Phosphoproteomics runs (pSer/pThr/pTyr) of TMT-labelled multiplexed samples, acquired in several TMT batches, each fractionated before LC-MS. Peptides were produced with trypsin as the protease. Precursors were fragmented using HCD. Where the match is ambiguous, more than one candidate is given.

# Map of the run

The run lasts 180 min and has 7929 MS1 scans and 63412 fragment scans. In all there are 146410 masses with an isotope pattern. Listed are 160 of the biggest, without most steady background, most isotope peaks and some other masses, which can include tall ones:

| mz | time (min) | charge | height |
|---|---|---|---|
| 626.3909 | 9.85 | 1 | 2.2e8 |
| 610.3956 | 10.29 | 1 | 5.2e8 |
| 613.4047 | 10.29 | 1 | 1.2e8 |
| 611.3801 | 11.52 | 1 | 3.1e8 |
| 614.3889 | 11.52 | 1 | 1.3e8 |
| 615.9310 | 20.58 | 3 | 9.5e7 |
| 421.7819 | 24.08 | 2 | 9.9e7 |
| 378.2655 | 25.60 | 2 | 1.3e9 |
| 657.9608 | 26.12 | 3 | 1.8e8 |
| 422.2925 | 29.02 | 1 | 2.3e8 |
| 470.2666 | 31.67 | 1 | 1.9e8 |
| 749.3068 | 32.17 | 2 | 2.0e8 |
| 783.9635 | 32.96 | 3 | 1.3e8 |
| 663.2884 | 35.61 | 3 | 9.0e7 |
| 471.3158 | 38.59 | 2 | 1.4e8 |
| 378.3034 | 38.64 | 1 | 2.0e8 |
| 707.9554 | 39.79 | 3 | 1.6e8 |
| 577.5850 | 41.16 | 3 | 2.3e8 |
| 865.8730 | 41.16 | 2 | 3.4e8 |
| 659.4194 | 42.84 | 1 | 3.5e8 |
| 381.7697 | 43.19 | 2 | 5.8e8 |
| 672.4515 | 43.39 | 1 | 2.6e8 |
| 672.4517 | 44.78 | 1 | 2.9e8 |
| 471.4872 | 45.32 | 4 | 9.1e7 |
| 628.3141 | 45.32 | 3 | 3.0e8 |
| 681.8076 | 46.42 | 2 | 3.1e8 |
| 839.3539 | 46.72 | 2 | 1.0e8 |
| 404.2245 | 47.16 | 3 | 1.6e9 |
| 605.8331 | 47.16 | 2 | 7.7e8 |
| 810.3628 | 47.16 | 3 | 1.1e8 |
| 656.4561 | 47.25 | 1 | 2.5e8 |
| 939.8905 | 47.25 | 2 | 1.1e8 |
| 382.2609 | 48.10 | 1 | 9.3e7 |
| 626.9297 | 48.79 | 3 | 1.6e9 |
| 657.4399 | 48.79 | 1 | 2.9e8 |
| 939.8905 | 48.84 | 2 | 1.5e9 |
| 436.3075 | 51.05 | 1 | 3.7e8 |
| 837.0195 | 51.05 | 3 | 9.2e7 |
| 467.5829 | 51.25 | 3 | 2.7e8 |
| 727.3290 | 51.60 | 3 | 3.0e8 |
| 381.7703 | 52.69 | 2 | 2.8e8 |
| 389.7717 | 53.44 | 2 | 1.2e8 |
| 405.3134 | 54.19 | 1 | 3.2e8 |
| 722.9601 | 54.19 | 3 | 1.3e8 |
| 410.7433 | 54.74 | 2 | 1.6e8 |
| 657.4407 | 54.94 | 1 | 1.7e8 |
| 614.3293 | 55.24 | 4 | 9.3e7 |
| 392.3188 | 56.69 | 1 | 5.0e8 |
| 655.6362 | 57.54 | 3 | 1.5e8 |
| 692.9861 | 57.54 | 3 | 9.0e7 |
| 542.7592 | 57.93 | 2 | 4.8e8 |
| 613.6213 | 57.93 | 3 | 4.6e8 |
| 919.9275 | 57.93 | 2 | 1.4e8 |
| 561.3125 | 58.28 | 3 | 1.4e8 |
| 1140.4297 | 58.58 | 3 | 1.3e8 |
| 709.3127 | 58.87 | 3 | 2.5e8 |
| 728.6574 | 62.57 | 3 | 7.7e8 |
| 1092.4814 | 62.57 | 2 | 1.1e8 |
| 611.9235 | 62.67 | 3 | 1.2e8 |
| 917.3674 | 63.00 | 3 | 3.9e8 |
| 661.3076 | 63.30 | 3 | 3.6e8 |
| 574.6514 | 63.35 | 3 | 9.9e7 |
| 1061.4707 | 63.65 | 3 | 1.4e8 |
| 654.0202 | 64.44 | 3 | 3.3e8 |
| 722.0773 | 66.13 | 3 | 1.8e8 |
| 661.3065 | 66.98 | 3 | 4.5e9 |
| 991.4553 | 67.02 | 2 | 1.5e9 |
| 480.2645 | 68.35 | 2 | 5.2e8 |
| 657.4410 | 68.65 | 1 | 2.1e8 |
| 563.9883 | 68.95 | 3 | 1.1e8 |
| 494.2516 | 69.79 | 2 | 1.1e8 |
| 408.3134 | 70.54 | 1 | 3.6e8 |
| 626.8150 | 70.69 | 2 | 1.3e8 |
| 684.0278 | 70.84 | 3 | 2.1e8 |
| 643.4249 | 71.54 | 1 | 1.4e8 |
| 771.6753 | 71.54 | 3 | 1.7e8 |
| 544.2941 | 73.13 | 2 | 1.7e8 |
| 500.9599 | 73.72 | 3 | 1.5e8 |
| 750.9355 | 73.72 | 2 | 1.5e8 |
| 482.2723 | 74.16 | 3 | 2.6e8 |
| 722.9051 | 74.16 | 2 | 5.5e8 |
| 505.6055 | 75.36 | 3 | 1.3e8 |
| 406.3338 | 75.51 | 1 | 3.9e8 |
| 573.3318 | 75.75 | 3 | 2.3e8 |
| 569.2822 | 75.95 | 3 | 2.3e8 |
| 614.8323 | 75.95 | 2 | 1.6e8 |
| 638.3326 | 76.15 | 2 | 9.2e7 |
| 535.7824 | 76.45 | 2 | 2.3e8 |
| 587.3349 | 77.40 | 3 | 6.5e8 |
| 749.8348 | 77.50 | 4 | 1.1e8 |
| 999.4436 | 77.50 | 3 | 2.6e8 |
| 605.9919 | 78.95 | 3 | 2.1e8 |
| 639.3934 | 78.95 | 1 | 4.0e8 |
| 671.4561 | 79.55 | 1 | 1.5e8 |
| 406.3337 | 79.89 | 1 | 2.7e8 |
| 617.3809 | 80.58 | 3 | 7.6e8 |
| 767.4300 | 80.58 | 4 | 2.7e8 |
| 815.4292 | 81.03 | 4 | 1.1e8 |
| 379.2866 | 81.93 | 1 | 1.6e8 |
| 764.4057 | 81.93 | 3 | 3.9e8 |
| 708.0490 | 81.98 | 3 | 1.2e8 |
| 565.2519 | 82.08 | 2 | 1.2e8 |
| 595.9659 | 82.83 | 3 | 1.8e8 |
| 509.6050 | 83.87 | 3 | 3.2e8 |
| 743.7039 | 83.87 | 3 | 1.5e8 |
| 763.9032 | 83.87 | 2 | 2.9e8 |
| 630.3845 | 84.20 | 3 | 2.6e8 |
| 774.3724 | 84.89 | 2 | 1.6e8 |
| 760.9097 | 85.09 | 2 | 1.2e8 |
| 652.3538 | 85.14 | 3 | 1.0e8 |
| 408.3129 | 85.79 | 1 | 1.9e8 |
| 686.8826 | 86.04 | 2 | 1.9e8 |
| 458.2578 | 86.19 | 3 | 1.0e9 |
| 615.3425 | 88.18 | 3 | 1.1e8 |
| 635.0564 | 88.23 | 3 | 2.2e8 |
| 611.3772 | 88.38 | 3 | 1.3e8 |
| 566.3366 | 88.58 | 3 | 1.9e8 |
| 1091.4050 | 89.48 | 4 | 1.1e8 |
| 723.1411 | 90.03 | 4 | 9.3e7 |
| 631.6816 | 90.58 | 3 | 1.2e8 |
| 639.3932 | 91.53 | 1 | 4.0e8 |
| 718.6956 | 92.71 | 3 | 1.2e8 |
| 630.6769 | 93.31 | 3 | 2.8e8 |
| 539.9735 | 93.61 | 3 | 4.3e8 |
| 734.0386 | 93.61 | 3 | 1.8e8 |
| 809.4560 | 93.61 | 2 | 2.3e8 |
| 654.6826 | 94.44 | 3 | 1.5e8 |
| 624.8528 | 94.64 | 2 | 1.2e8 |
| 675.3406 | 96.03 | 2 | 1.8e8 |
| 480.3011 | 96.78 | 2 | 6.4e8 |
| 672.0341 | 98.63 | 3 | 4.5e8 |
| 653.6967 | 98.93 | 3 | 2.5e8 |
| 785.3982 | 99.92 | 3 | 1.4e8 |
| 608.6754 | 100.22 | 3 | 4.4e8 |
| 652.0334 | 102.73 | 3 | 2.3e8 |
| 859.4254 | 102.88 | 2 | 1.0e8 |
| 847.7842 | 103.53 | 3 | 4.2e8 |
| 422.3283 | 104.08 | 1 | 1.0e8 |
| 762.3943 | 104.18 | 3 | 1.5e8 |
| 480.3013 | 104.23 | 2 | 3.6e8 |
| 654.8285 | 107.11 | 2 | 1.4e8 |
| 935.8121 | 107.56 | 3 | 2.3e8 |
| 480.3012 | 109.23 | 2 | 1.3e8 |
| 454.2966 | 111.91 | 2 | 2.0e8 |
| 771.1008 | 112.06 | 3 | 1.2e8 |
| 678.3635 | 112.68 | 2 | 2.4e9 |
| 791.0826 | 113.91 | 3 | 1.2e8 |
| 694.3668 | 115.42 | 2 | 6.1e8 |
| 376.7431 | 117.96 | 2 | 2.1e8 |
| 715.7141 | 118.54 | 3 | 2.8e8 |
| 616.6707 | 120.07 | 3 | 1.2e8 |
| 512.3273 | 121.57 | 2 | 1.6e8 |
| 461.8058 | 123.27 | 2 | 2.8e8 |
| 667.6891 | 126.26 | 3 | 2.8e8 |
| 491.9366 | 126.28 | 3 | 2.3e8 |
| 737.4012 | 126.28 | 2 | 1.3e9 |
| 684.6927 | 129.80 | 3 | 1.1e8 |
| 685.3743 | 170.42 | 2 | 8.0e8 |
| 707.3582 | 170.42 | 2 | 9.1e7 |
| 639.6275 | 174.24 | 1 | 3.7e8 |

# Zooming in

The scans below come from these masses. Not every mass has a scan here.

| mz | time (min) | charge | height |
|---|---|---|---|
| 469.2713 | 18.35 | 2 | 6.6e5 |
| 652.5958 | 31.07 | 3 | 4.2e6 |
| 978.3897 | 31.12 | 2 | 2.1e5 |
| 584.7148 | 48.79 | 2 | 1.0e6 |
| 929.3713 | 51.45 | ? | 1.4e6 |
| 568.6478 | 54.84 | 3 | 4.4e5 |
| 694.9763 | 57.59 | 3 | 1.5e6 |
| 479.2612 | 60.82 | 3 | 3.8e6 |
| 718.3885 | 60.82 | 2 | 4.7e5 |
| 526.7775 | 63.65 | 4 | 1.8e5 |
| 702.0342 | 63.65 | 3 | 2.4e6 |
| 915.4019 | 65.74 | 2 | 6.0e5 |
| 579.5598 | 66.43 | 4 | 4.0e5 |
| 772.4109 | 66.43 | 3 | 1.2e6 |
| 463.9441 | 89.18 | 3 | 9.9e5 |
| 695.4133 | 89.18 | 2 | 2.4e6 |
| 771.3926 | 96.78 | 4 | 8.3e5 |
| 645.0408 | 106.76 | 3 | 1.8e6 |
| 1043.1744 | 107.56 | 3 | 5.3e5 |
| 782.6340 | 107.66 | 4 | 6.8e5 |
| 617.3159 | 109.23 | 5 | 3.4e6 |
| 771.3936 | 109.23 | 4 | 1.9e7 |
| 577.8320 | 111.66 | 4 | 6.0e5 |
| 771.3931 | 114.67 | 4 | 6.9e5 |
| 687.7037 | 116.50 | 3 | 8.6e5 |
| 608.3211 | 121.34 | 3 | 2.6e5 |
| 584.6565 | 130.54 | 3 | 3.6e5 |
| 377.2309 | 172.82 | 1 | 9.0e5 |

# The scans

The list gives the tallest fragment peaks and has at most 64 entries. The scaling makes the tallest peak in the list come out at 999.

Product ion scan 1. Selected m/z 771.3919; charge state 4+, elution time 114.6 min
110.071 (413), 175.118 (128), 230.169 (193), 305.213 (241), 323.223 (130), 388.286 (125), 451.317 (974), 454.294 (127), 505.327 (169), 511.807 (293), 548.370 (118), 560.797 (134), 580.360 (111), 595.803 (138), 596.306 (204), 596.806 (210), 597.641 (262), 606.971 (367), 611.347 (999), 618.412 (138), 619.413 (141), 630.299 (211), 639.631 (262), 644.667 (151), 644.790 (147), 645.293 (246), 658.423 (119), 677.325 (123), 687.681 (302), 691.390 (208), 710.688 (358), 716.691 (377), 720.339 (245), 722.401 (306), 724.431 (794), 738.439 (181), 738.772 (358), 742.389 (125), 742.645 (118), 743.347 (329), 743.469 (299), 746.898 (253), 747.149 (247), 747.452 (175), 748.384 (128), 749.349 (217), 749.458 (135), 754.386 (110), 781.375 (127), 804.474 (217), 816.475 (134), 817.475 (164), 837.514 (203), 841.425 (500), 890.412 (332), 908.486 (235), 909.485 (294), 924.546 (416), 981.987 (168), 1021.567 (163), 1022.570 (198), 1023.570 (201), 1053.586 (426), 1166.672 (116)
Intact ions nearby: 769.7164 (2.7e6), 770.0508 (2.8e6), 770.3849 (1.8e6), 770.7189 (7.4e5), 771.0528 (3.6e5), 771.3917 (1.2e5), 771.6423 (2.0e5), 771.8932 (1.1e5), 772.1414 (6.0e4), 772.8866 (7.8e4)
Top candidate: [+304.2071]-K[+304.2071]TS[+79.9663]DANETEDHLESLIC[+57.0215]K[+304.2071]
Probability correct: 0.75
Next best: [+304.2071]-K[+304.2071]T[+79.9663]SDANETEDHLESLIC[+57.0215]K[+304.2071] (0.25)
The site of the modification is ambiguous.
Marked peaks under the best match: 611.347 [y2], 451.317 [y1], 724.431 [y3], 841.425 [b10-H3PO4²⁺], 1053.586 [y6], 924.546 [y5], 110.071 [immonium H], 890.412 [b10²⁺], 511.807 [b4-H3PO4²⁺], 639.631 [b11³⁺], 746.898 [p-H3PO4⁴⁺], 747.149 [p-H3PO4⁴⁺ iso1], 720.339 [b13³⁺], 305.213 [cleaved tag], 749.349 [b14³⁺], 837.514 [y4], 981.987 [y14²⁺], 560.797 [b4²⁺], 454.294 [b3-H3PO4²⁺], 677.325 [b12³⁺], 1166.672 [y7]

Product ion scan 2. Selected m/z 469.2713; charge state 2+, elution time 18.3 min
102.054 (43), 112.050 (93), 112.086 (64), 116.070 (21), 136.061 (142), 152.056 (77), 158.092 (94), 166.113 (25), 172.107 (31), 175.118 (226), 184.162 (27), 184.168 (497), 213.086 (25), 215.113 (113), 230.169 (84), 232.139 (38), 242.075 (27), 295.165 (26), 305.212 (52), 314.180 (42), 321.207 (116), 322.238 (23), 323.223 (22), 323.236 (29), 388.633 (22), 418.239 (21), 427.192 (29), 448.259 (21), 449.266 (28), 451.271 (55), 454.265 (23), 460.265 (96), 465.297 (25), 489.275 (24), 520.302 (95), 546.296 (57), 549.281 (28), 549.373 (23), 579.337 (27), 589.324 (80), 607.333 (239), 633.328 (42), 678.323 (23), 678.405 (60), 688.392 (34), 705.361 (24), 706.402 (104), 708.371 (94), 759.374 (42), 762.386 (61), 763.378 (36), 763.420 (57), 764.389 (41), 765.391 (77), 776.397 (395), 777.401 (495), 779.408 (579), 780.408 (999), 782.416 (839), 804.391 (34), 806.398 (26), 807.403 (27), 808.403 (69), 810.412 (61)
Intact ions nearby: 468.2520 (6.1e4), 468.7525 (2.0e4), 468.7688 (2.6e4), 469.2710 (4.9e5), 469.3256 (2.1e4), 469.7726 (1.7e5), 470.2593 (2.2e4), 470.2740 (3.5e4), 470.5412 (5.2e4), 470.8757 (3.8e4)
Top candidate: [+304.2071]-SGASVGR
Probability correct: 0.99
Next best: nothing close
Marked peaks: 607.333 [b4], 175.118 [y1], 215.113 [y2-NH3], 706.402 [b5], 460.265 [p-H2O²⁺], 520.302 [b3], 158.092 [y1-NH3], 589.324 [b4-H2O], 112.086 [immonium R-NH3], 678.405 [a5], 546.296 [y6], 763.420 [b6], 305.212 [cleaved tag], 314.180 [y3-NH3], 232.139 [y2], 688.392 [b5-H2O], 449.266 [b2], 579.337 [a4], 489.275 [y5], 418.239 [y4]

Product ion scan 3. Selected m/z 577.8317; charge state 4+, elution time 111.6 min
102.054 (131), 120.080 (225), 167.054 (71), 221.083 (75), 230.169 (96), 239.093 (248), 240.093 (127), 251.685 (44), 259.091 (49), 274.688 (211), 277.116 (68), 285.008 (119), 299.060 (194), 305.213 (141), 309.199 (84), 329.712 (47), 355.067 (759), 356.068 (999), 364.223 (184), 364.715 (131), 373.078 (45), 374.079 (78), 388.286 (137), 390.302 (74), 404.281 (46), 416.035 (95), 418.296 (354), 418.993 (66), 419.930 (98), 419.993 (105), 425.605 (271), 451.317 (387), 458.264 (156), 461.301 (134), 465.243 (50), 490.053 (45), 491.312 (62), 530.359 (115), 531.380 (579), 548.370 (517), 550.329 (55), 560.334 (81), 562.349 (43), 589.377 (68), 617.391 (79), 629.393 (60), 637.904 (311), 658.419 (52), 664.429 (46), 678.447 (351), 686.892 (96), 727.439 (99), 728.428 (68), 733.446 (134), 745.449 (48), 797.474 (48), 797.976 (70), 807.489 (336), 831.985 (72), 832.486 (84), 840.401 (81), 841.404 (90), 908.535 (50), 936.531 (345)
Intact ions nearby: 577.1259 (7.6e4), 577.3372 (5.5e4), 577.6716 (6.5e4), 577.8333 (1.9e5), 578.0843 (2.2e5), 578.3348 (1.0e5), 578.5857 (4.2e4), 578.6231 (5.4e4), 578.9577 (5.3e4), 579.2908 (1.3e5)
Top candidate: [+304.2071]-LIFEEPK[+304.2071]QS[+79.9663]PK[+304.2071]
Probability correct: 0.99
Next best: nothing close
Marked peaks: 531.380 [b2], 548.370 [y2], 451.317 [y1], 418.296 [b1], 678.447 [b3], 936.531 [b5], 807.489 [b4], 637.904 [y6-H3PO4²⁺], 120.080 [immonium F], 274.688 [y2²⁺], 458.264 [y6³⁺], 305.213 [cleaved tag], 733.446 [b7²⁺], 102.054 [immonium E], 530.359 [y2-H2O], 686.892 [y6²⁺], 832.486 [b9-H3PO4²⁺ iso1], 309.199 [y3-H3PO4²⁺], 617.391 [y3-H3PO4], 390.302 [a1], 831.985 [b9-H3PO4²⁺], 797.976 [b8²⁺ iso1], 277.116 [int(FE)], 589.377 [y5-H3PO4²⁺], 658.419 [int(PK[+304.2071]Q)], 908.535 [a5], 259.091 [int(EE)], 797.474 [b8²⁺], 745.449 [y4-H3PO4]

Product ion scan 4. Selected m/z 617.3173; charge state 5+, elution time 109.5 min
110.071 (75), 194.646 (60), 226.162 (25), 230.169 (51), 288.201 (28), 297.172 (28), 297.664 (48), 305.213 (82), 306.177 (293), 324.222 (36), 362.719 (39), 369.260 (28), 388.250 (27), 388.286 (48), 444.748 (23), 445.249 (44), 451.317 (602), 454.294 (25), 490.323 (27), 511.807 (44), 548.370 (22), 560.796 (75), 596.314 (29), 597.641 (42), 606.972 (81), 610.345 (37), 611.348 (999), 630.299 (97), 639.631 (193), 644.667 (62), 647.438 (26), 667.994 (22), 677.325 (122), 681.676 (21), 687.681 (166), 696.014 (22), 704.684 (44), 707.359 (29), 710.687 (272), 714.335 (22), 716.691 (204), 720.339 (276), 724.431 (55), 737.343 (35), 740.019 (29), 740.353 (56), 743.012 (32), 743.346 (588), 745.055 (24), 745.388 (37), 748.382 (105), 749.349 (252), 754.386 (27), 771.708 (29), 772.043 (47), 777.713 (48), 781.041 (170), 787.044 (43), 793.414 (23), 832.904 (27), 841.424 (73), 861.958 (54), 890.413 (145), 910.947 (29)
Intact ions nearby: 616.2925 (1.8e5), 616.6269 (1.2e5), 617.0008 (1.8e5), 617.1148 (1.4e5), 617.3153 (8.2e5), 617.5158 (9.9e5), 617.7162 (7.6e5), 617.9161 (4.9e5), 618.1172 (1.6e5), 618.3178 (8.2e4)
Top candidate: [+304.2071]-K[+304.2071]TS[+79.9663]DANETEDHLESLIC[+57.0215]K[+304.2071]
Probability correct: 0.70
Next best: [+304.2071]-K[+304.2071]T[+79.9663]SDANETEDHLESLIC[+57.0215]K[+304.2071] (0.30)
The site of the modification is ambiguous.
Marked peaks under the best match: 611.348 [y2], 451.317 [y1], 306.177 [y2²⁺], 720.339 [b13³⁺], 749.349 [b14³⁺], 639.631 [b11³⁺], 890.413 [b10²⁺], 677.325 [b12³⁺], 305.213 [cleaved tag], 560.796 [b4²⁺], 110.071 [immonium H], 841.424 [b10-H3PO4²⁺], 724.431 [y3], 297.664 [y2-NH3²⁺], 511.807 [b4-H3PO4²⁺], 787.044 [b15³⁺], 362.719 [y3²⁺], 596.314 [b5²⁺], 369.260 [b1²⁺], 832.904 [b9²⁺], 454.294 [b3-H3PO4²⁺], 226.162 [y1²⁺]

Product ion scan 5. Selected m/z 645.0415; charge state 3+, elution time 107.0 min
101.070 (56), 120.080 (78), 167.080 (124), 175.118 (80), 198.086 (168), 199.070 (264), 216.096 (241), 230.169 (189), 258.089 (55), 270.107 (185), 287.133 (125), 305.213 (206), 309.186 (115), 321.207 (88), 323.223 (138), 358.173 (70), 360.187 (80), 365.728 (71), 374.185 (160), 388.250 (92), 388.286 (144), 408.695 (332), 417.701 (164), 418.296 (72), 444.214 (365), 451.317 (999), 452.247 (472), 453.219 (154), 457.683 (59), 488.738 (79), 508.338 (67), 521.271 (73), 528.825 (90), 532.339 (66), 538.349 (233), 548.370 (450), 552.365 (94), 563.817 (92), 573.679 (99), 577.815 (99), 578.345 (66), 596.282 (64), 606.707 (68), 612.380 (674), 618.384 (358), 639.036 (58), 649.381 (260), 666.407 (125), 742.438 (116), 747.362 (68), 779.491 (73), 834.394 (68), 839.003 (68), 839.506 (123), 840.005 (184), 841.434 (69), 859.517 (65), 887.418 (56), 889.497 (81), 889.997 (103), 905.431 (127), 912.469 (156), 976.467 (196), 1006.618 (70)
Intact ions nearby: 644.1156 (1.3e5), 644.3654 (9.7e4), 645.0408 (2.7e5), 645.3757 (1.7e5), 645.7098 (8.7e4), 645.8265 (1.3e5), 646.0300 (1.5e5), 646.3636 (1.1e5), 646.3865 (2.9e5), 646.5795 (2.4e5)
Top candidate: [+304.2071]-SRS[+79.9663]IVGGLLQSK[+304.2071]
Probability correct: 0.65
Next best: [+304.2071]-S[+79.9663]RSIVGGLLQSK[+304.2071] (0.35)
The site of the modification is ambiguous.
Marked peaks under the best match: 451.317 [y1], 612.380 [p-H3PO4³⁺], 649.381 [y3-NH3], 538.349 [y2], 305.213 [cleaved tag], 666.407 [y3], 309.186 [b3-H3PO4²⁺], 577.815 [b8²⁺], 528.825 [b8-H3PO4²⁺], 521.271 [b7²⁺], 779.491 [y4], 365.728 [b4-H3PO4²⁺], 1006.618 [y7], 358.173 [b3²⁺], 639.036 [p-H2O³⁺], 101.070 [immonium Q]

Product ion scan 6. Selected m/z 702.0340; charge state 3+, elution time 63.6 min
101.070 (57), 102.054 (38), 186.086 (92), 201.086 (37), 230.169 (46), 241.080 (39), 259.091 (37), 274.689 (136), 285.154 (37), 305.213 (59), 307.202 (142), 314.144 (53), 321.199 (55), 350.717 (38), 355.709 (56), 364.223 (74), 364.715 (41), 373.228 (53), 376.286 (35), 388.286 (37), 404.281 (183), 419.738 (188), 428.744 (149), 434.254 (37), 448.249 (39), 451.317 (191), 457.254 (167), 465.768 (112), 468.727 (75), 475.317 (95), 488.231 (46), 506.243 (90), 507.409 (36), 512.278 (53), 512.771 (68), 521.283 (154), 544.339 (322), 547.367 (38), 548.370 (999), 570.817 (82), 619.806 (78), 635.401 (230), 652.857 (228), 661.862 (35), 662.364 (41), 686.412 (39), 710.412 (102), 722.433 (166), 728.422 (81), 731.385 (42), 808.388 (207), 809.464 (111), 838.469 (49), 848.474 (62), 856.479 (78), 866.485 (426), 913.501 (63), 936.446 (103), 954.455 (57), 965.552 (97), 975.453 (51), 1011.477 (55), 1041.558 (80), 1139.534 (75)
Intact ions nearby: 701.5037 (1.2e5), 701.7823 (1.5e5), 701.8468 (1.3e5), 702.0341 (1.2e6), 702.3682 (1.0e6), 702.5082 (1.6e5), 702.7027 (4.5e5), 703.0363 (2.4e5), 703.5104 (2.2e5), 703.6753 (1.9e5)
Top candidate: [+304.2071]-VAS[+79.9663]PSQGQVGSSSPK[+304.2071]
Probability correct: 0.99
Next best: nothing close
Marked peaks: 548.370 [y2], 866.485 [y6], 544.339 [b3-H3PO4], 635.401 [y3], 808.388 [b5-H2O], 451.317 [y1], 404.281 [b1], 722.433 [y4], 274.689 [y2²⁺], 809.464 [y5], 936.446 [b6-H2O], 965.552 [y7], 475.317 [b2], 186.086 [int(QG)], 728.422 [b5-H3PO4], 1041.558 [b8-H3PO4], 856.479 [b6-H3PO4], 1139.534 [b8], 913.501 [b7-H3PO4], 848.474 [y6-H2O], 305.213 [cleaved tag], 101.070 [immonium Q], 954.455 [b6], 1011.477 [b7], 314.144 [int(QGQ)], 285.154 [int(GQV)], 376.286 [a1]

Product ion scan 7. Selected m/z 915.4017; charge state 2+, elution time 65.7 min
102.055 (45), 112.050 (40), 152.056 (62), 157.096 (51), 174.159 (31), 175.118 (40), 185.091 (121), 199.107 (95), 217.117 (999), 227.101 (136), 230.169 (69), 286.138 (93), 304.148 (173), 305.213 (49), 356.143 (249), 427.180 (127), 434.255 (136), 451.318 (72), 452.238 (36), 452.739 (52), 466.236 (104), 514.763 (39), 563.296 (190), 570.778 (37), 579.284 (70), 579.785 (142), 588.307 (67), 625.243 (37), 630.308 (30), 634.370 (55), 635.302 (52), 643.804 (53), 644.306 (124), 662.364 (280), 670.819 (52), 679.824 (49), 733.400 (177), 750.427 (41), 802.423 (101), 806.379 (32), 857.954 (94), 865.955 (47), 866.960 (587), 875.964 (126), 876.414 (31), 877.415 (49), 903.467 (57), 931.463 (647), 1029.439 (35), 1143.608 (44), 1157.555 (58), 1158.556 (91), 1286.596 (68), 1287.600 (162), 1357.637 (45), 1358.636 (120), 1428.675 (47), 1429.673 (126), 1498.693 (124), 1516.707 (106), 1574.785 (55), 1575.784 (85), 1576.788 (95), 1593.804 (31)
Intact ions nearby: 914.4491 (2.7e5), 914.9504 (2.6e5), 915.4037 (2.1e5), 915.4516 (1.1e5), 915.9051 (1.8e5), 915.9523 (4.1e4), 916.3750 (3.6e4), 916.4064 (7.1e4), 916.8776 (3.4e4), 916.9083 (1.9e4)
Top candidate: [+304.2071]-EEVAS[+79.9663]EPEEAASPT
Probability correct: 0.99
Next best: nothing close
Marked peaks: 217.117 [y2], 931.463 [b6-H3PO4], 662.364 [b3], 356.143 [int(EPE)], 563.296 [b2], 733.400 [b4], 304.148 [y3], 227.101 [int(EP)], 434.255 [b1], 427.180 [int(PEEA)], 185.091 [int(SP)], 802.423 [b5-H3PO4], 199.107 [y2-H2O], 286.138 [y3-H2O], 1286.596 [b9-H3PO4], 1157.555 [b8-H3PO4], 634.370 [a3], 157.096 [int(SP-CO)], 305.213 [cleaved tag], 1428.675 [b11-H3PO4], 1357.637 [b10-H3PO4], 102.055 [y1-H2O], 1029.439 [b6]

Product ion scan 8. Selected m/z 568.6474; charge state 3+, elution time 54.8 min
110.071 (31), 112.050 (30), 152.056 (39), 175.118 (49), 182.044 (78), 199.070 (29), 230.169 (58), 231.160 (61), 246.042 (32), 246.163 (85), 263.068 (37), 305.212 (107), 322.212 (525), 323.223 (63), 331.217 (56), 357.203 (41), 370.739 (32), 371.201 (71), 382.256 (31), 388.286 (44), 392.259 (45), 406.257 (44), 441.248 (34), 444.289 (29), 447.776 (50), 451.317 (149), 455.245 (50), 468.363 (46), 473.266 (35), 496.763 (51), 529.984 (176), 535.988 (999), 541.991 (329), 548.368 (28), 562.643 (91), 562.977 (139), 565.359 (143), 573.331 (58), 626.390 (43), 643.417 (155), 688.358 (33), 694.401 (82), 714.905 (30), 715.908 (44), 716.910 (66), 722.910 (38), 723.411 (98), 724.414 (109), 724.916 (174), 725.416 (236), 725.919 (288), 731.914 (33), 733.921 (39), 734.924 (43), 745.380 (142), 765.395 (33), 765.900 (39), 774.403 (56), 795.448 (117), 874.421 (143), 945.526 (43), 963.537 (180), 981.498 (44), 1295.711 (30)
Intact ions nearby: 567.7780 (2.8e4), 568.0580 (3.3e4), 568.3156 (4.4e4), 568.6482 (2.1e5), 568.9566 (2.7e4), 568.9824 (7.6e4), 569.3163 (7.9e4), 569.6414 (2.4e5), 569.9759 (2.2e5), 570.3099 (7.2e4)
Top candidate: [+304.2071]-RLS[+79.9663]PATENK[+304.2071]
Probability correct: 0.99
Next best: nothing close
Marked peaks: 535.988 [p-H3PO4³⁺], 322.212 [b3-H3PO4²⁺], 963.537 [y6], 643.417 [b3-H3PO4], 451.317 [y1], 565.359 [y2], 562.977 [p-H2O³⁺ iso1], 795.448 [y4], 305.212 [cleaved tag], 562.643 [p-H2O³⁺], 694.401 [y3], 371.201 [b3²⁺], 231.160 [b1²⁺], 496.763 [b6-H2O²⁺], 455.245 [b5²⁺], 406.257 [b5-H3PO4²⁺], 945.526 [y6-H2O], 473.266 [y6-H2O²⁺], 370.739 [b4-H3PO4²⁺]

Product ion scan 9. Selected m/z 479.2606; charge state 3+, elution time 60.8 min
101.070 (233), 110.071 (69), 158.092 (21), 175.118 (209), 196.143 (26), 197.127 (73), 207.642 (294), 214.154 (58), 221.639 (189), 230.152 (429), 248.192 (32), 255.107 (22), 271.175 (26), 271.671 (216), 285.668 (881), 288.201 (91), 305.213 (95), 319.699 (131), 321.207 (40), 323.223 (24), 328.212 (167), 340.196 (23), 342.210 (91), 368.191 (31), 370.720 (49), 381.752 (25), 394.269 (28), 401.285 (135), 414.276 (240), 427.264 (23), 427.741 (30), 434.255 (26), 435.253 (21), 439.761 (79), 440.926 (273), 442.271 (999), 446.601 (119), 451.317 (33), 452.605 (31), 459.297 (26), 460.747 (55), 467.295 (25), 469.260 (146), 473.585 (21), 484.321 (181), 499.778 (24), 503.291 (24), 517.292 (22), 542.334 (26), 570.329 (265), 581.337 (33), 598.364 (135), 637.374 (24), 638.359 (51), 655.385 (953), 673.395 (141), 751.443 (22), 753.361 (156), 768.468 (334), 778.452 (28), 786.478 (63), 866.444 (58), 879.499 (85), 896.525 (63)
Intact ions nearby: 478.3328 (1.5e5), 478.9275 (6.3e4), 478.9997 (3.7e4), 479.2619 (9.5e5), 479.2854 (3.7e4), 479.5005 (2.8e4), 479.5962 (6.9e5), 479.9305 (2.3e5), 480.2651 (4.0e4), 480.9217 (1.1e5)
Top candidate: [+304.2071]-HQIGNT[+79.9663]LIR
Probability correct: 0.99
Next best: nothing close
Marked peaks: 442.271 [b1], 655.385 [y6-H3PO4], 285.668 [b2²⁺], 768.468 [y7-H3PO4], 570.329 [b2], 414.276 [a1], 101.070 [immonium Q], 175.118 [y1], 221.639 [b1²⁺], 484.321 [y4-H3PO4], 753.361 [y6], 469.260 [b6-H3PO4²⁺], 401.285 [y3], 598.364 [y5-H3PO4], 446.601 [p-H3PO4³⁺], 305.213 [cleaved tag], 288.201 [y2], 342.210 [b3²⁺], 110.071 [immonium H], 896.525 [y8-H3PO4], 866.444 [y7], 370.720 [b4²⁺], 427.741 [b5²⁺], 542.334 [a2], 271.175 [y2-NH3], 473.585 [p-NH3³⁺], 158.092 [y1-NH3]

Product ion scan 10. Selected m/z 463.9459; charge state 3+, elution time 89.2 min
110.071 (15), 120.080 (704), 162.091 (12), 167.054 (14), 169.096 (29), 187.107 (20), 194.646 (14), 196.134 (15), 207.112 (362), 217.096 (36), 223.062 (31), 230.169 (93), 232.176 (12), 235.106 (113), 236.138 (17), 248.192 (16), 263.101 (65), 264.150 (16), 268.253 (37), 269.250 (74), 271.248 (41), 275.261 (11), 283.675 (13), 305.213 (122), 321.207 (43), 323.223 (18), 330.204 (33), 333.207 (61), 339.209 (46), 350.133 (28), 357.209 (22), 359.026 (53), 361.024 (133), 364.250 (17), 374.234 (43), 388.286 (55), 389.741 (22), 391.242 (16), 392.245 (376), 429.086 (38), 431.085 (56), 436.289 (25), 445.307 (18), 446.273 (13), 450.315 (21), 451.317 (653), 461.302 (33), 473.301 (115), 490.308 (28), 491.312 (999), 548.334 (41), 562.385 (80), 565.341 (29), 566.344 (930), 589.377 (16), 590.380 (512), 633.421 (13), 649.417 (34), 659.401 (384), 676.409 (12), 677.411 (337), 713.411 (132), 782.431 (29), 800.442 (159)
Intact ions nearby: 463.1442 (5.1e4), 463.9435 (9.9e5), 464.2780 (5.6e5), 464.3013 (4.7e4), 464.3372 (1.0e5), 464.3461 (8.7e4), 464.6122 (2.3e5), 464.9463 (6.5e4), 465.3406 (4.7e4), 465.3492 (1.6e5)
Top candidate: [+304.2071]-SVVSFDK[+304.2071]
Probability correct: 0.98
Next best: nothing close
Marked peaks: 491.312 [b2], 566.344 [y2], 120.080 [immonium F], 451.317 [y1], 590.380 [b3], 659.401 [b4-H2O], 392.245 [b1], 207.112 [int(SF-CO)], 677.411 [b4], 800.442 [y4], 713.411 [y3], 305.213 [cleaved tag], 473.301 [b2-H2O], 235.106 [int(SF)], 562.385 [a3], 263.101 [int(FD)], 548.334 [y2-H2O], 217.096 [int(SF-H2O)], 649.417 [a4], 782.431 [y4-H2O], 169.096 [int(VS-H2O)], 350.133 [int(SFD)], 357.209 [y3²⁺], 187.107 [int(VS)], 364.250 [a1], 283.675 [y2²⁺]

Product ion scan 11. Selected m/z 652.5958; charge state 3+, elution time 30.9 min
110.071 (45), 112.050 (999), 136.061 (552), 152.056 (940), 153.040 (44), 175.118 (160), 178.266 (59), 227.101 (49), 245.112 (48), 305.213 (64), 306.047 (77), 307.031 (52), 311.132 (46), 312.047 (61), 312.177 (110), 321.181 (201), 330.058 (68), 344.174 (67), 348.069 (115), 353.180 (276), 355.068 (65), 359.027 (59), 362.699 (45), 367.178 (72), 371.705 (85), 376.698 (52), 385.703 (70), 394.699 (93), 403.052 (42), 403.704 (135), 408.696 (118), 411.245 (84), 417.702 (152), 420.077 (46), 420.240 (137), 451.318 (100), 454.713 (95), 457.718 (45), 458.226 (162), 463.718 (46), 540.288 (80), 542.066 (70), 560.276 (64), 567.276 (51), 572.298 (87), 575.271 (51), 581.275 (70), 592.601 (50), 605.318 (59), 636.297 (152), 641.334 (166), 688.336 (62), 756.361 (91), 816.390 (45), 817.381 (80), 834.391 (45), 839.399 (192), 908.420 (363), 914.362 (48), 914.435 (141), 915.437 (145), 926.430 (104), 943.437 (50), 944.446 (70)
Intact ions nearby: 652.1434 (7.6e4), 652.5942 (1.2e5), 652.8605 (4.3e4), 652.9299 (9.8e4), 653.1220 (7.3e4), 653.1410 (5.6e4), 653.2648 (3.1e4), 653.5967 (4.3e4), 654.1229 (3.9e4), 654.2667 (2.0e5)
Top candidate: [+304.2071]-DM[+15.9949]S[+79.9663]PTST[+79.9663]DTEVHR
Probability correct: 0.90
Next best: [+304.2071]-DM[+15.9949]S[+79.9663]PTS[+79.9663]TDTEVHR (0.05)
The site of the modification is ambiguous.
Marked peaks under the best match: 839.399 [y7-H3PO4], 641.334 [y5], 175.118 [y1], 636.297 [b3-H3PO4], 420.240 [b1], 312.177 [y2], 926.430 [y8-H3PO4], 756.361 [y6], 411.245 [y3], 540.288 [y4], 305.213 [cleaved tag], 567.276 [b2], 914.362 [b5-H2O], 463.718 [y8-H3PO4²⁺], 110.071 [immonium H], 834.391 [b5-H3PO4]

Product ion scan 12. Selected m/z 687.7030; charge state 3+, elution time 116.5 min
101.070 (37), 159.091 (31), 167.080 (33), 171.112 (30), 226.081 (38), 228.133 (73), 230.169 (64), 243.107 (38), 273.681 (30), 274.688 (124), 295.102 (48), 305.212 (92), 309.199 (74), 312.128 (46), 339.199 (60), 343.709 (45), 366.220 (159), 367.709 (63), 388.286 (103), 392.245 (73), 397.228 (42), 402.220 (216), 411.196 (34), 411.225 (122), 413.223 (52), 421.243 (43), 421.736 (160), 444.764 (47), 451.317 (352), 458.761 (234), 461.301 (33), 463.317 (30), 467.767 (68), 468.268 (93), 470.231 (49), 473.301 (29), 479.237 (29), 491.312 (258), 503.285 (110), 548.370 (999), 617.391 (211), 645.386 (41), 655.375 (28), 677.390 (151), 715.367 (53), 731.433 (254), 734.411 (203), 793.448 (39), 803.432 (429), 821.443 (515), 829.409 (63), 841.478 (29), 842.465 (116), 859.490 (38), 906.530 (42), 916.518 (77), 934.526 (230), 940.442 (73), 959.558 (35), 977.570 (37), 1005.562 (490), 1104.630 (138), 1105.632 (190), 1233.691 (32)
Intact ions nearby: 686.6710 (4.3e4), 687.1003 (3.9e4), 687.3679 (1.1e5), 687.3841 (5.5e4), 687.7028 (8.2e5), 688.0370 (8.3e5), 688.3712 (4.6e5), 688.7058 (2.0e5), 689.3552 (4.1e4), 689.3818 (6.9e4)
Top candidate: [+304.2071]-SVWGSLAVQNS[+79.9663]PK[+304.2071]
Probability correct: 0.99
Next best: nothing close
Marked peaks: 548.370 [y2], 821.443 [b5], 1005.562 [b7], 803.432 [b5-H2O], 451.317 [y1], 491.312 [b2], 731.433 [y4-H3PO4], 934.526 [b6], 617.391 [y3-H3PO4], 734.411 [b4], 1105.632 [b8 iso1], 366.220 [y4-H3PO4²⁺], 677.390 [b3], 1104.630 [b8], 274.688 [y2²⁺], 305.212 [cleaved tag], 916.518 [b6-H2O], 309.199 [y3-H3PO4²⁺], 392.245 [b1], 228.133 [int(VQ)], 940.442 [y5-NH3], 829.409 [y4], 715.367 [y3], 470.231 [y5-H2O²⁺], 906.530 [a6], 793.448 [a5], 859.490 [y5-H3PO4], 243.107 [int(QN)], 977.570 [a7], 101.070 [immonium Q], 159.091 [immonium W], 171.112 [int(AV)], 463.317 [a2], 479.237 [y5²⁺], 473.301 [b2-H2O]

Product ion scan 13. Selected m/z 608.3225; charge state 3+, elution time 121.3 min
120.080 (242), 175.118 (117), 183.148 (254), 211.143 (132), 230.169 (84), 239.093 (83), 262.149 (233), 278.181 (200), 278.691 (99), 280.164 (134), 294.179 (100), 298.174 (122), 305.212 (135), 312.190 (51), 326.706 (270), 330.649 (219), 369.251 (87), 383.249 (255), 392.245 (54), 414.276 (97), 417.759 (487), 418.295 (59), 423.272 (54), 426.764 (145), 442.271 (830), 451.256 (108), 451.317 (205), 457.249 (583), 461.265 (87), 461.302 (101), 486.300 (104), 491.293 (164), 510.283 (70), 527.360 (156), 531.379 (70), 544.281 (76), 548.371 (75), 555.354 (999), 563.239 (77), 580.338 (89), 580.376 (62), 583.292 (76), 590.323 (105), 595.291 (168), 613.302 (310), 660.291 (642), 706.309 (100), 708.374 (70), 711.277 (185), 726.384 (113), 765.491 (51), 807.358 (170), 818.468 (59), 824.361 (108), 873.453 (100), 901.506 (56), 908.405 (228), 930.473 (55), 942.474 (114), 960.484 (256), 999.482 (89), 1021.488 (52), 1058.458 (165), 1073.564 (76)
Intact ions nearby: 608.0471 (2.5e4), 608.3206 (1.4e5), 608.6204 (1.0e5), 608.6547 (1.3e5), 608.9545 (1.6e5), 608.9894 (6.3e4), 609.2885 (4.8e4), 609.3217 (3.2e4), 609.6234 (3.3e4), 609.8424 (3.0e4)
Top candidate: [+304.2071]-HLPLSFLS[+79.9663]SPGQR
Probability correct: 0.65
Next best: [+304.2071]-HLPLSFLSS[+79.9663]PGQR (0.30)
The site of the modification is ambiguous.
Marked peaks under the best match: 555.354 [b2], 442.271 [b1], 457.249 [y4], 417.759 [b5-H2O²⁺], 613.302 [y6-H3PO4], 326.706 [b3²⁺], 960.484 [y9-H3PO4], 383.249 [b4²⁺], 183.148 [int(LP-CO)], 120.080 [immonium F], 278.181 [b2²⁺], 711.277 [y6], 1058.458 [y9], 491.293 [b6-H2O²⁺], 527.360 [a2], 426.764 [b5²⁺], 305.212 [cleaved tag], 280.164 [int(PLS-H2O)], 211.143 [int(LP)], 298.174 [int(PLS)], 175.118 [y1], 726.384 [y7-H3PO4], 824.361 [y7], 873.453 [y8-H3PO4], 414.276 [a1], 1073.564 [y10-H3PO4], 544.281 [y5], 765.491 [b4]

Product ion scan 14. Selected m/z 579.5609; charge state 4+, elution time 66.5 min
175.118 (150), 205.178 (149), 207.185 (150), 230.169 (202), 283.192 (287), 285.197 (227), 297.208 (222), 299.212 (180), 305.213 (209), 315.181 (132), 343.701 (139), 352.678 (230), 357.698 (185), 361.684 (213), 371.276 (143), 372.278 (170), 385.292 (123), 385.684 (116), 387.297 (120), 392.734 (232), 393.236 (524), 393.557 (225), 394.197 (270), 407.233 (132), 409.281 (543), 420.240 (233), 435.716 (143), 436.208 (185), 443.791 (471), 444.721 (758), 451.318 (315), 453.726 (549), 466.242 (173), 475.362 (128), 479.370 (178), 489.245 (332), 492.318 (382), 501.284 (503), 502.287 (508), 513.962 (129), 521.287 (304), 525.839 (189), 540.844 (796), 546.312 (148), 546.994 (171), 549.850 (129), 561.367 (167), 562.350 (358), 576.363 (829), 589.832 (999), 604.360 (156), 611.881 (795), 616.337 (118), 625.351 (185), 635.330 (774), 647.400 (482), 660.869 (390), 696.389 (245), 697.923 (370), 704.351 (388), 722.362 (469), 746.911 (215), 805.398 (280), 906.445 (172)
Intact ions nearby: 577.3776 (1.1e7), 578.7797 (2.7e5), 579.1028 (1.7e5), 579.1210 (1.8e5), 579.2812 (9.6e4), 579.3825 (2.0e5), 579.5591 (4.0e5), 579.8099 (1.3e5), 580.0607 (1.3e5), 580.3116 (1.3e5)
Top candidate: [+304.2071]-DTNSTTAAAPPS[+79.9663]PLK[+304.2071]R
Probability correct: 0.98
Next best: nothing close
Marked peaks: 589.832 [y7²⁺], 576.363 [y8-H3PO4²⁺], 540.844 [y7-H3PO4²⁺], 611.881 [y9-H3PO4²⁺], 635.330 [b3], 409.281 [y4²⁺], 647.400 [y10-H3PO4²⁺], 443.791 [y5-H3PO4²⁺], 722.362 [b4], 660.869 [y9²⁺], 704.351 [b4-H2O], 492.318 [y6-H3PO4²⁺], 697.923 [y11-H3PO4²⁺], 521.287 [b2], 805.398 [b5-H2O], 696.389 [y10²⁺], 420.240 [b1], 393.557 [y7³⁺], 746.911 [y11²⁺], 305.213 [cleaved tag], 625.351 [y8²⁺], 906.445 [b6-H2O], 175.118 [y1]

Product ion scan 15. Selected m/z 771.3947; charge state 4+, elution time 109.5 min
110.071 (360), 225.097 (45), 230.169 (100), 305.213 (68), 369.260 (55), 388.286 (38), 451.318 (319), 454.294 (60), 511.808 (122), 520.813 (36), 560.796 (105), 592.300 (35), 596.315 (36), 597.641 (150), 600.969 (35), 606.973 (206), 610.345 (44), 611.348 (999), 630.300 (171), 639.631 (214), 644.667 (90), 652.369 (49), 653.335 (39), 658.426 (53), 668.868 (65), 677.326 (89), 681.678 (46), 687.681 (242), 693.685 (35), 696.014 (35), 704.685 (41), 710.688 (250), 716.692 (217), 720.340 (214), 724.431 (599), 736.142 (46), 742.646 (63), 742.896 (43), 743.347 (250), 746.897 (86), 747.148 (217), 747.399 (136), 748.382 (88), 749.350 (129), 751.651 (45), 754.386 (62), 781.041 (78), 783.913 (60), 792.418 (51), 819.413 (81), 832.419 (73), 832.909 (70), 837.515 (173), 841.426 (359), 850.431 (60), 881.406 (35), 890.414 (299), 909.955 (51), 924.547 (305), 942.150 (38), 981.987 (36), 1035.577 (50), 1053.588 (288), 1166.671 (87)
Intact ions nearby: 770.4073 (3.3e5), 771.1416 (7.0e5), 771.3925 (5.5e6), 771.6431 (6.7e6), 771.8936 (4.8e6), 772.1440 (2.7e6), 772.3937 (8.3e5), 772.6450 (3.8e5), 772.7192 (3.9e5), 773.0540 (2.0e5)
Top candidate: [+304.2071]-K[+304.2071]TS[+79.9663]DANETEDHLESLIC[+57.0215]K[+304.2071]
Probability correct: 0.75
Next best: [+304.2071]-K[+304.2071]T[+79.9663]SDANETEDHLESLIC[+57.0215]K[+304.2071] (0.25)
The site of the modification is ambiguous.
Marked peaks under the best match: 611.348 [y2], 724.431 [y3], 110.071 [immonium H], 841.426 [b10-H3PO4²⁺], 451.318 [y1], 924.547 [y5], 890.414 [b10²⁺], 1053.588 [y6], 747.148 [p-H3PO4⁴⁺ iso1], 639.631 [b11³⁺], 720.340 [b13³⁺], 837.515 [y4], 747.399 [p-H3PO4⁴⁺ iso2], 749.350 [b14³⁺], 511.808 [b4-H3PO4²⁺], 560.796 [b4²⁺], 677.326 [b12³⁺], 1166.671 [y7], 746.897 [p-H3PO4⁴⁺], 305.213 [cleaved tag], 668.868 [b7-H3PO4²⁺], 783.913 [b9-H3PO4²⁺], 454.294 [b3-H3PO4²⁺], 369.260 [b1²⁺], 909.955 [b11-H3PO4²⁺], 1035.577 [y6-H2O], 652.369 [y8²⁺], 653.335 [b6²⁺], 596.315 [b5²⁺], 981.987 [y14²⁺], 881.406 [b10-H2O²⁺]

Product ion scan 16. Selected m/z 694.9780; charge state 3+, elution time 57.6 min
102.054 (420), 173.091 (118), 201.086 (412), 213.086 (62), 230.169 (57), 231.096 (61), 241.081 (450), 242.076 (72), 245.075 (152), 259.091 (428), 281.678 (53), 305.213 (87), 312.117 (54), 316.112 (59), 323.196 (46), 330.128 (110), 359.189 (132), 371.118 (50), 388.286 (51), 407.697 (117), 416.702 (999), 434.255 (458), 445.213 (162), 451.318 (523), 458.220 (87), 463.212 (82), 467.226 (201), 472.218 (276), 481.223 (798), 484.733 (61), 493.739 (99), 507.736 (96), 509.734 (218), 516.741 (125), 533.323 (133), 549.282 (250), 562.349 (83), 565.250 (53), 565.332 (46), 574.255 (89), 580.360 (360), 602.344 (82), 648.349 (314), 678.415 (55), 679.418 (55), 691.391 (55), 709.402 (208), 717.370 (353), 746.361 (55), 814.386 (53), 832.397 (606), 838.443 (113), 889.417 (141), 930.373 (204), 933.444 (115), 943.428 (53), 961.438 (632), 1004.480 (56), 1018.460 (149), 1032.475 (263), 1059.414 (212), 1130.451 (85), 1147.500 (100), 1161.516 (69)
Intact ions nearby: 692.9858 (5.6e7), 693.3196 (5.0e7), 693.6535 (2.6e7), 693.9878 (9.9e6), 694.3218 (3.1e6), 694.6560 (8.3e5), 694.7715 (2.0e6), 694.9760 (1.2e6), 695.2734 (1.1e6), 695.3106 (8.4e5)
Top candidate: [+304.2071]-EDVGS[+79.9663]DEEEEEK[+304.2071]
Probability correct: 0.98
Next best: nothing close
Marked peaks: 451.318 [y1], 434.255 [b1], 102.054 [immonium E], 580.360 [y2], 648.349 [b3], 549.282 [b2], 709.402 [y3], 1018.460 [b7-H3PO4], 889.417 [b6-H3PO4], 838.443 [y4], 1147.500 [b8-H3PO4], 305.213 [cleaved tag], 562.349 [y2-H2O], 691.391 [y3-H2O], 281.678 [y2-H2O²⁺]

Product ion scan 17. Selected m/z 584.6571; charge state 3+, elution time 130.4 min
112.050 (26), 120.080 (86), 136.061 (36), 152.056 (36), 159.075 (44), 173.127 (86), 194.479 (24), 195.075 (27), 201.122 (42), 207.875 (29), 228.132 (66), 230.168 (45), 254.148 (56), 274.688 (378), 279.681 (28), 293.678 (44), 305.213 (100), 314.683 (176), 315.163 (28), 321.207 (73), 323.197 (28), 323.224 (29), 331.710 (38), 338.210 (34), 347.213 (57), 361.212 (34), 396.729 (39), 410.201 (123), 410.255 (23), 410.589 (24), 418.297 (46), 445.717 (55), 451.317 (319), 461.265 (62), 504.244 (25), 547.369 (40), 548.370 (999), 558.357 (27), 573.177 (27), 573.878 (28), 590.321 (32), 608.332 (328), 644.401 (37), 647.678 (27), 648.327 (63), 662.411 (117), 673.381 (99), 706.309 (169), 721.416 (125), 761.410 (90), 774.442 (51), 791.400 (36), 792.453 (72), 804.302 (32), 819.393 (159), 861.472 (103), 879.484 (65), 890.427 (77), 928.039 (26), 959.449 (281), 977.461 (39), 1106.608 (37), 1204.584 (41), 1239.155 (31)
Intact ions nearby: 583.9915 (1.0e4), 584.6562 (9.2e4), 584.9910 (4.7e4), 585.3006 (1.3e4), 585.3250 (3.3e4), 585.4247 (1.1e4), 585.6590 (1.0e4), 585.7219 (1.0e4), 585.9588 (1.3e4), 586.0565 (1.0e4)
Top candidate: [+304.2071]-SS[+79.9663]FLASLNPK[+304.2071]
Probability correct: 0.55
Next best: [+304.2071]-S[+79.9663]SFLASLNPK[+304.2071] (0.40)
The site of the modification is ambiguous.
Marked peaks under the best match: 548.370 [y2], 274.688 [y2²⁺], 608.332 [b3-H3PO4], 451.317 [y1], 959.449 [b6-H2O], 706.309 [b3], 819.393 [b4], 721.416 [b4-H3PO4], 662.411 [y3], 305.213 [cleaved tag], 173.127 [int(SL-CO)], 120.080 [immonium F], 890.427 [b5], 792.453 [b5-H3PO4], 228.132 [int(LN)], 879.484 [b6-H3PO4], 461.265 [b2-H3PO4], 159.075 [int(AS)], 201.122 [int(SL)], 1204.584 [b8], 977.461 [b6], 331.710 [y3²⁺], 1106.608 [b8-H3PO4], 644.401 [y3-H2O], 791.400 [a4], 315.163 [int(SLN)], 323.197 [y3-NH3²⁺]

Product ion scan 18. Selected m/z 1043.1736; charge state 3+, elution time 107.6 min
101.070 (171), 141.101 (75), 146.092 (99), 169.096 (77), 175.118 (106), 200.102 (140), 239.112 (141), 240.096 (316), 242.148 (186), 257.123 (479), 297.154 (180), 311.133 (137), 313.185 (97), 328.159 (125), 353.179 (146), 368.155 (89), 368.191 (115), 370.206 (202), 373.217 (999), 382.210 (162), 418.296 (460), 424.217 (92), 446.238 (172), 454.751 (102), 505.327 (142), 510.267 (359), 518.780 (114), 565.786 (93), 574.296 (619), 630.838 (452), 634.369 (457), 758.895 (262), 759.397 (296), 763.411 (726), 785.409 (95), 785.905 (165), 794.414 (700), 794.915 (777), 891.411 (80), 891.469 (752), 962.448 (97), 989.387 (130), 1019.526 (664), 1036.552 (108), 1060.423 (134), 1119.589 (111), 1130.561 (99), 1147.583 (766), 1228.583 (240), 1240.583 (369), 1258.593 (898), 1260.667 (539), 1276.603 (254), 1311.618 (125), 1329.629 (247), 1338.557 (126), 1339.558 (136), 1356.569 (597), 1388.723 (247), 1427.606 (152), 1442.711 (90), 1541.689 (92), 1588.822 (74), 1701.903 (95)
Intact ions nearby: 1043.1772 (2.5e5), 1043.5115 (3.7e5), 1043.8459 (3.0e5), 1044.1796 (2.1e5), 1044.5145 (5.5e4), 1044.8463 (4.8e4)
Top candidate: [+304.2071]-ISEEQQQLQQALAPAQASSSSST[+79.9663]PTR
Probability correct: 0.40
Next best: [+304.2071]-ISEEQQQLQQALAPAQASSS[+79.9663]SSTPTR (0.15); [+304.2071]-ISEEQQQLQQALAPAQASSSSS[+79.9663]TPTR (0.15); [+304.2071]-ISEEQQQLQQALAPAQASSSS[+79.9663]STPTR (0.10); other (0.20)
The site of the modification is ambiguous.
Marked peaks under the best match: 373.217 [y3], 1258.593 [y13-H3PO4], 1147.583 [b7], 891.469 [b5], 763.411 [b4], 1019.526 [b6], 1356.569 [y13], 1260.667 [b8], 257.123 [int(QQ)], 418.296 [b1], 634.369 [b3], 1388.723 [b9], 1329.629 [y14-H3PO4], 370.206 [int(QQL)], 242.148 [int(QL)], 297.154 [int(PAQ)], 101.070 [immonium Q], 1427.606 [y14], 505.327 [b2], 200.102 [int(QA)], 1339.558 [y13-H2O iso1], 1060.423 [y10], 989.387 [y9], 1338.557 [y13-H2O], 328.159 [int(QQA)], 368.191 [int(APAQ)], 1119.589 [a7], 175.118 [y1], 1130.561 [b7-NH3], 313.185 [int(QAL)], 962.448 [y10-H3PO4], 1442.711 [y15-H3PO4], 891.411 [y9-H3PO4], 169.096 [int(AP)], 141.101 [int(AP-CO)]

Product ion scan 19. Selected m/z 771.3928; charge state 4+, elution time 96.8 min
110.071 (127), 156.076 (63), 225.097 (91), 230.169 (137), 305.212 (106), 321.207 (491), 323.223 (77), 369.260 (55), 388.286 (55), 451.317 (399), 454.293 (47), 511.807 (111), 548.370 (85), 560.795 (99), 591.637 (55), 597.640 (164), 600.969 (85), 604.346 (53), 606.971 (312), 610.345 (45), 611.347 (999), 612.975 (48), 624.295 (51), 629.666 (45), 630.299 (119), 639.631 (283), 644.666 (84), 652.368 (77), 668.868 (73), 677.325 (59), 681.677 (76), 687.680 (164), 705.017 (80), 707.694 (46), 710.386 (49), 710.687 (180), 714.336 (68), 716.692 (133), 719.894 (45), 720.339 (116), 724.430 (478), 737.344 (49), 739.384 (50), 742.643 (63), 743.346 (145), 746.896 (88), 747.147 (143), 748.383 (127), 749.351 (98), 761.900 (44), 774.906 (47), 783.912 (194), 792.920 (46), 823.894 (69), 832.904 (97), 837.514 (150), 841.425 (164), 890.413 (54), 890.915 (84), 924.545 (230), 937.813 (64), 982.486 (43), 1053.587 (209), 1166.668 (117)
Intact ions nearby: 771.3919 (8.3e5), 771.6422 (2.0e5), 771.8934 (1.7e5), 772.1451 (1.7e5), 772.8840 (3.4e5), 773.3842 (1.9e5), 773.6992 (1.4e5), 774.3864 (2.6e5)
Top candidate: [+304.2071]-K[+304.2071]TS[+79.9663]DANETEDHLESLIC[+57.0215]K[+304.2071]
Probability correct: 0.75
Next best: [+304.2071]-K[+304.2071]T[+79.9663]SDANETEDHLESLIC[+57.0215]K[+304.2071] (0.25)
The site of the modification is ambiguous.
Marked peaks under the best match: 611.347 [y2], 724.430 [y3], 451.317 [y1], 639.631 [b11³⁺], 924.545 [y5], 1053.587 [y6], 783.912 [b9-H3PO4²⁺], 841.425 [b10-H3PO4²⁺], 837.514 [y4], 747.147 [p-H3PO4⁴⁺ iso1], 110.071 [immonium H], 1166.668 [y7], 720.339 [b13³⁺], 511.807 [b4-H3PO4²⁺], 305.212 [cleaved tag], 560.795 [b4²⁺], 749.351 [b14³⁺], 832.904 [b9²⁺], 746.896 [p-H3PO4⁴⁺], 890.915 [b10²⁺ iso1], 652.368 [y8²⁺], 668.868 [b7-H3PO4²⁺], 823.894 [b9-H2O²⁺], 677.325 [b12³⁺], 369.260 [b1²⁺], 890.413 [b10²⁺], 604.346 [b6-H3PO4²⁺], 454.293 [b3-H3PO4²⁺]

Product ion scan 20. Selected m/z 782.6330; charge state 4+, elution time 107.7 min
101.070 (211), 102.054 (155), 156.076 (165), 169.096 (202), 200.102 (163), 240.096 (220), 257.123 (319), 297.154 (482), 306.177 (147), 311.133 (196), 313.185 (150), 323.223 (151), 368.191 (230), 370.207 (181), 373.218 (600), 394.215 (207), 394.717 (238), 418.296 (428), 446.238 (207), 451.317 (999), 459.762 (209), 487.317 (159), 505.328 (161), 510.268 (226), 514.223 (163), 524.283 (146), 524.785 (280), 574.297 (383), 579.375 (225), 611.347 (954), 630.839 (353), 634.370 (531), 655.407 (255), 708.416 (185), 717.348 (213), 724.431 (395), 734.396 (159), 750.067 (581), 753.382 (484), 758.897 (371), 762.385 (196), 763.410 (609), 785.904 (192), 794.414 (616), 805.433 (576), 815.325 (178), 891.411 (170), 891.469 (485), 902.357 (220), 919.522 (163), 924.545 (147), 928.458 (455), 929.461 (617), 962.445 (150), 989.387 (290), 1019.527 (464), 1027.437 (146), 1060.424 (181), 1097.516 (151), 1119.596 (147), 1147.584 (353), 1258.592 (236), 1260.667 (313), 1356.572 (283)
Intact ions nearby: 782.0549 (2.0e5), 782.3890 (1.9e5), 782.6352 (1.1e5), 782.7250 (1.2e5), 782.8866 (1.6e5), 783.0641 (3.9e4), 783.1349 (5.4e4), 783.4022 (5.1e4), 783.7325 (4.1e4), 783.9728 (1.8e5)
Top candidate: [+304.2071]-ISEEQQQLQQALAPAQASSSSST[+79.9663]PTR
Probability correct: 0.45
Next best: [+304.2071]-ISEEQQQLQQALAPAQASSSSS[+79.9663]TPTR (0.25); [+304.2071]-ISEEQQQLQQALAPAQASSS[+79.9663]SSTPTR (0.15); [+304.2071]-ISEEQQQLQQALAPAQASSSS[+79.9663]STPTR (0.10)
The site of the modification is ambiguous.
Marked peaks under the best match: 763.410 [b4], 373.218 [y3], 634.370 [b3], 891.469 [b5], 297.154 [int(PAQ)], 1019.527 [b6], 418.296 [b1], 1147.584 [b7], 1260.667 [b8], 989.387 [y9], 1356.572 [y13], 1258.592 [y13-H3PO4], 368.191 [int(APAQ)], 902.357 [y8], 717.348 [y7-H3PO4], 101.070 [immonium Q], 370.207 [int(QQL)], 1060.424 [y10], 815.325 [y7], 891.411 [y9-H3PO4], 514.223 [int(EQQQ)], 505.328 [b2], 487.317 [b2-H2O], 102.054 [immonium E], 313.185 [int(QAL)], 962.445 [y10-H3PO4], 1119.596 [a7]

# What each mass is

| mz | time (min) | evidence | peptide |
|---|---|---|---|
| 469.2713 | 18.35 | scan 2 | [+304.2071]-SGASVGR |
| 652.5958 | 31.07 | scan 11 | [+304.2071]-DM[+15.9949]S[+79.9663]PTST[+79.9663]DTEVHR (site uncertain) |
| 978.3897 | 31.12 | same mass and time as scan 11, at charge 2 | [+304.2071]-DM[+15.9949]S[+79.9663]PTST[+79.9663]DTEVHR (site uncertain) |
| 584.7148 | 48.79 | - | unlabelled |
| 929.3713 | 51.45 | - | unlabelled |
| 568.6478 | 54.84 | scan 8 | [+304.2071]-RLS[+79.9663]PATENK[+304.2071] |
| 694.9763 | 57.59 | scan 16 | [+304.2071]-EDVGS[+79.9663]DEEEEEK[+304.2071] |
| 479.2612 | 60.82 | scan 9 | [+304.2071]-HQIGNT[+79.9663]LIR |
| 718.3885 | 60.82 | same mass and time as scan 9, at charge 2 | [+304.2071]-HQIGNT[+79.9663]LIR |
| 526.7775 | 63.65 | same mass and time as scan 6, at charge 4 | [+304.2071]-VAS[+79.9663]PSQGQVGSSSPK[+304.2071] |
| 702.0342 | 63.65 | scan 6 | [+304.2071]-VAS[+79.9663]PSQGQVGSSSPK[+304.2071] |
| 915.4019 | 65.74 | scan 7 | [+304.2071]-EEVAS[+79.9663]EPEEAASPT |
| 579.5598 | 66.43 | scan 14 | [+304.2071]-DTNSTTAAAPPS[+79.9663]PLK[+304.2071]R |
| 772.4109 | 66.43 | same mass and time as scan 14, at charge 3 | [+304.2071]-DTNSTTAAAPPS[+79.9663]PLK[+304.2071]R |
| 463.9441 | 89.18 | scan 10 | [+304.2071]-SVVSFDK[+304.2071] |
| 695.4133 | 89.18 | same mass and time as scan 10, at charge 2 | [+304.2071]-SVVSFDK[+304.2071] |
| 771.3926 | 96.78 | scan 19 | [+304.2071]-K[+304.2071]TS[+79.9663]DANETEDHLESLIC[+57.0215]K[+304.2071] (site uncertain) |
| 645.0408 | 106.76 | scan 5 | [+304.2071]-SRS[+79.9663]IVGGLLQSK[+304.2071] (site uncertain) |
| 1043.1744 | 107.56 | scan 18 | [+304.2071]-ISEEQQQLQQALAPAQASSSSST[+79.9663]PTR (site uncertain) |
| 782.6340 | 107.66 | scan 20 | [+304.2071]-ISEEQQQLQQALAPAQASSSSST[+79.9663]PTR (site uncertain) |
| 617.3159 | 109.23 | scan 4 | [+304.2071]-K[+304.2071]TS[+79.9663]DANETEDHLESLIC[+57.0215]K[+304.2071] (site uncertain) |
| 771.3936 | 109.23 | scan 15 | [+304.2071]-K[+304.2071]TS[+79.9663]DANETEDHLESLIC[+57.0215]K[+304.2071] (site uncertain) |
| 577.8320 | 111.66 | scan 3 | [+304.2071]-LIFEEPK[+304.2071]QS[+79.9663]PK[+304.2071] |
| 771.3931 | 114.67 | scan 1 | [+304.2071]-K[+304.2071]TS[+79.9663]DANETEDHLESLIC[+57.0215]K[+304.2071] (site uncertain) |
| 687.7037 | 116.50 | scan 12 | [+304.2071]-SVWGSLAVQNS[+79.9663]PK[+304.2071] |
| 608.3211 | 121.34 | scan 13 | [+304.2071]-HLPLSFLS[+79.9663]SPGQR (site uncertain) |
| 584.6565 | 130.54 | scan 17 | [+304.2071]-SS[+79.9663]FLASLNPK[+304.2071] (site uncertain) |
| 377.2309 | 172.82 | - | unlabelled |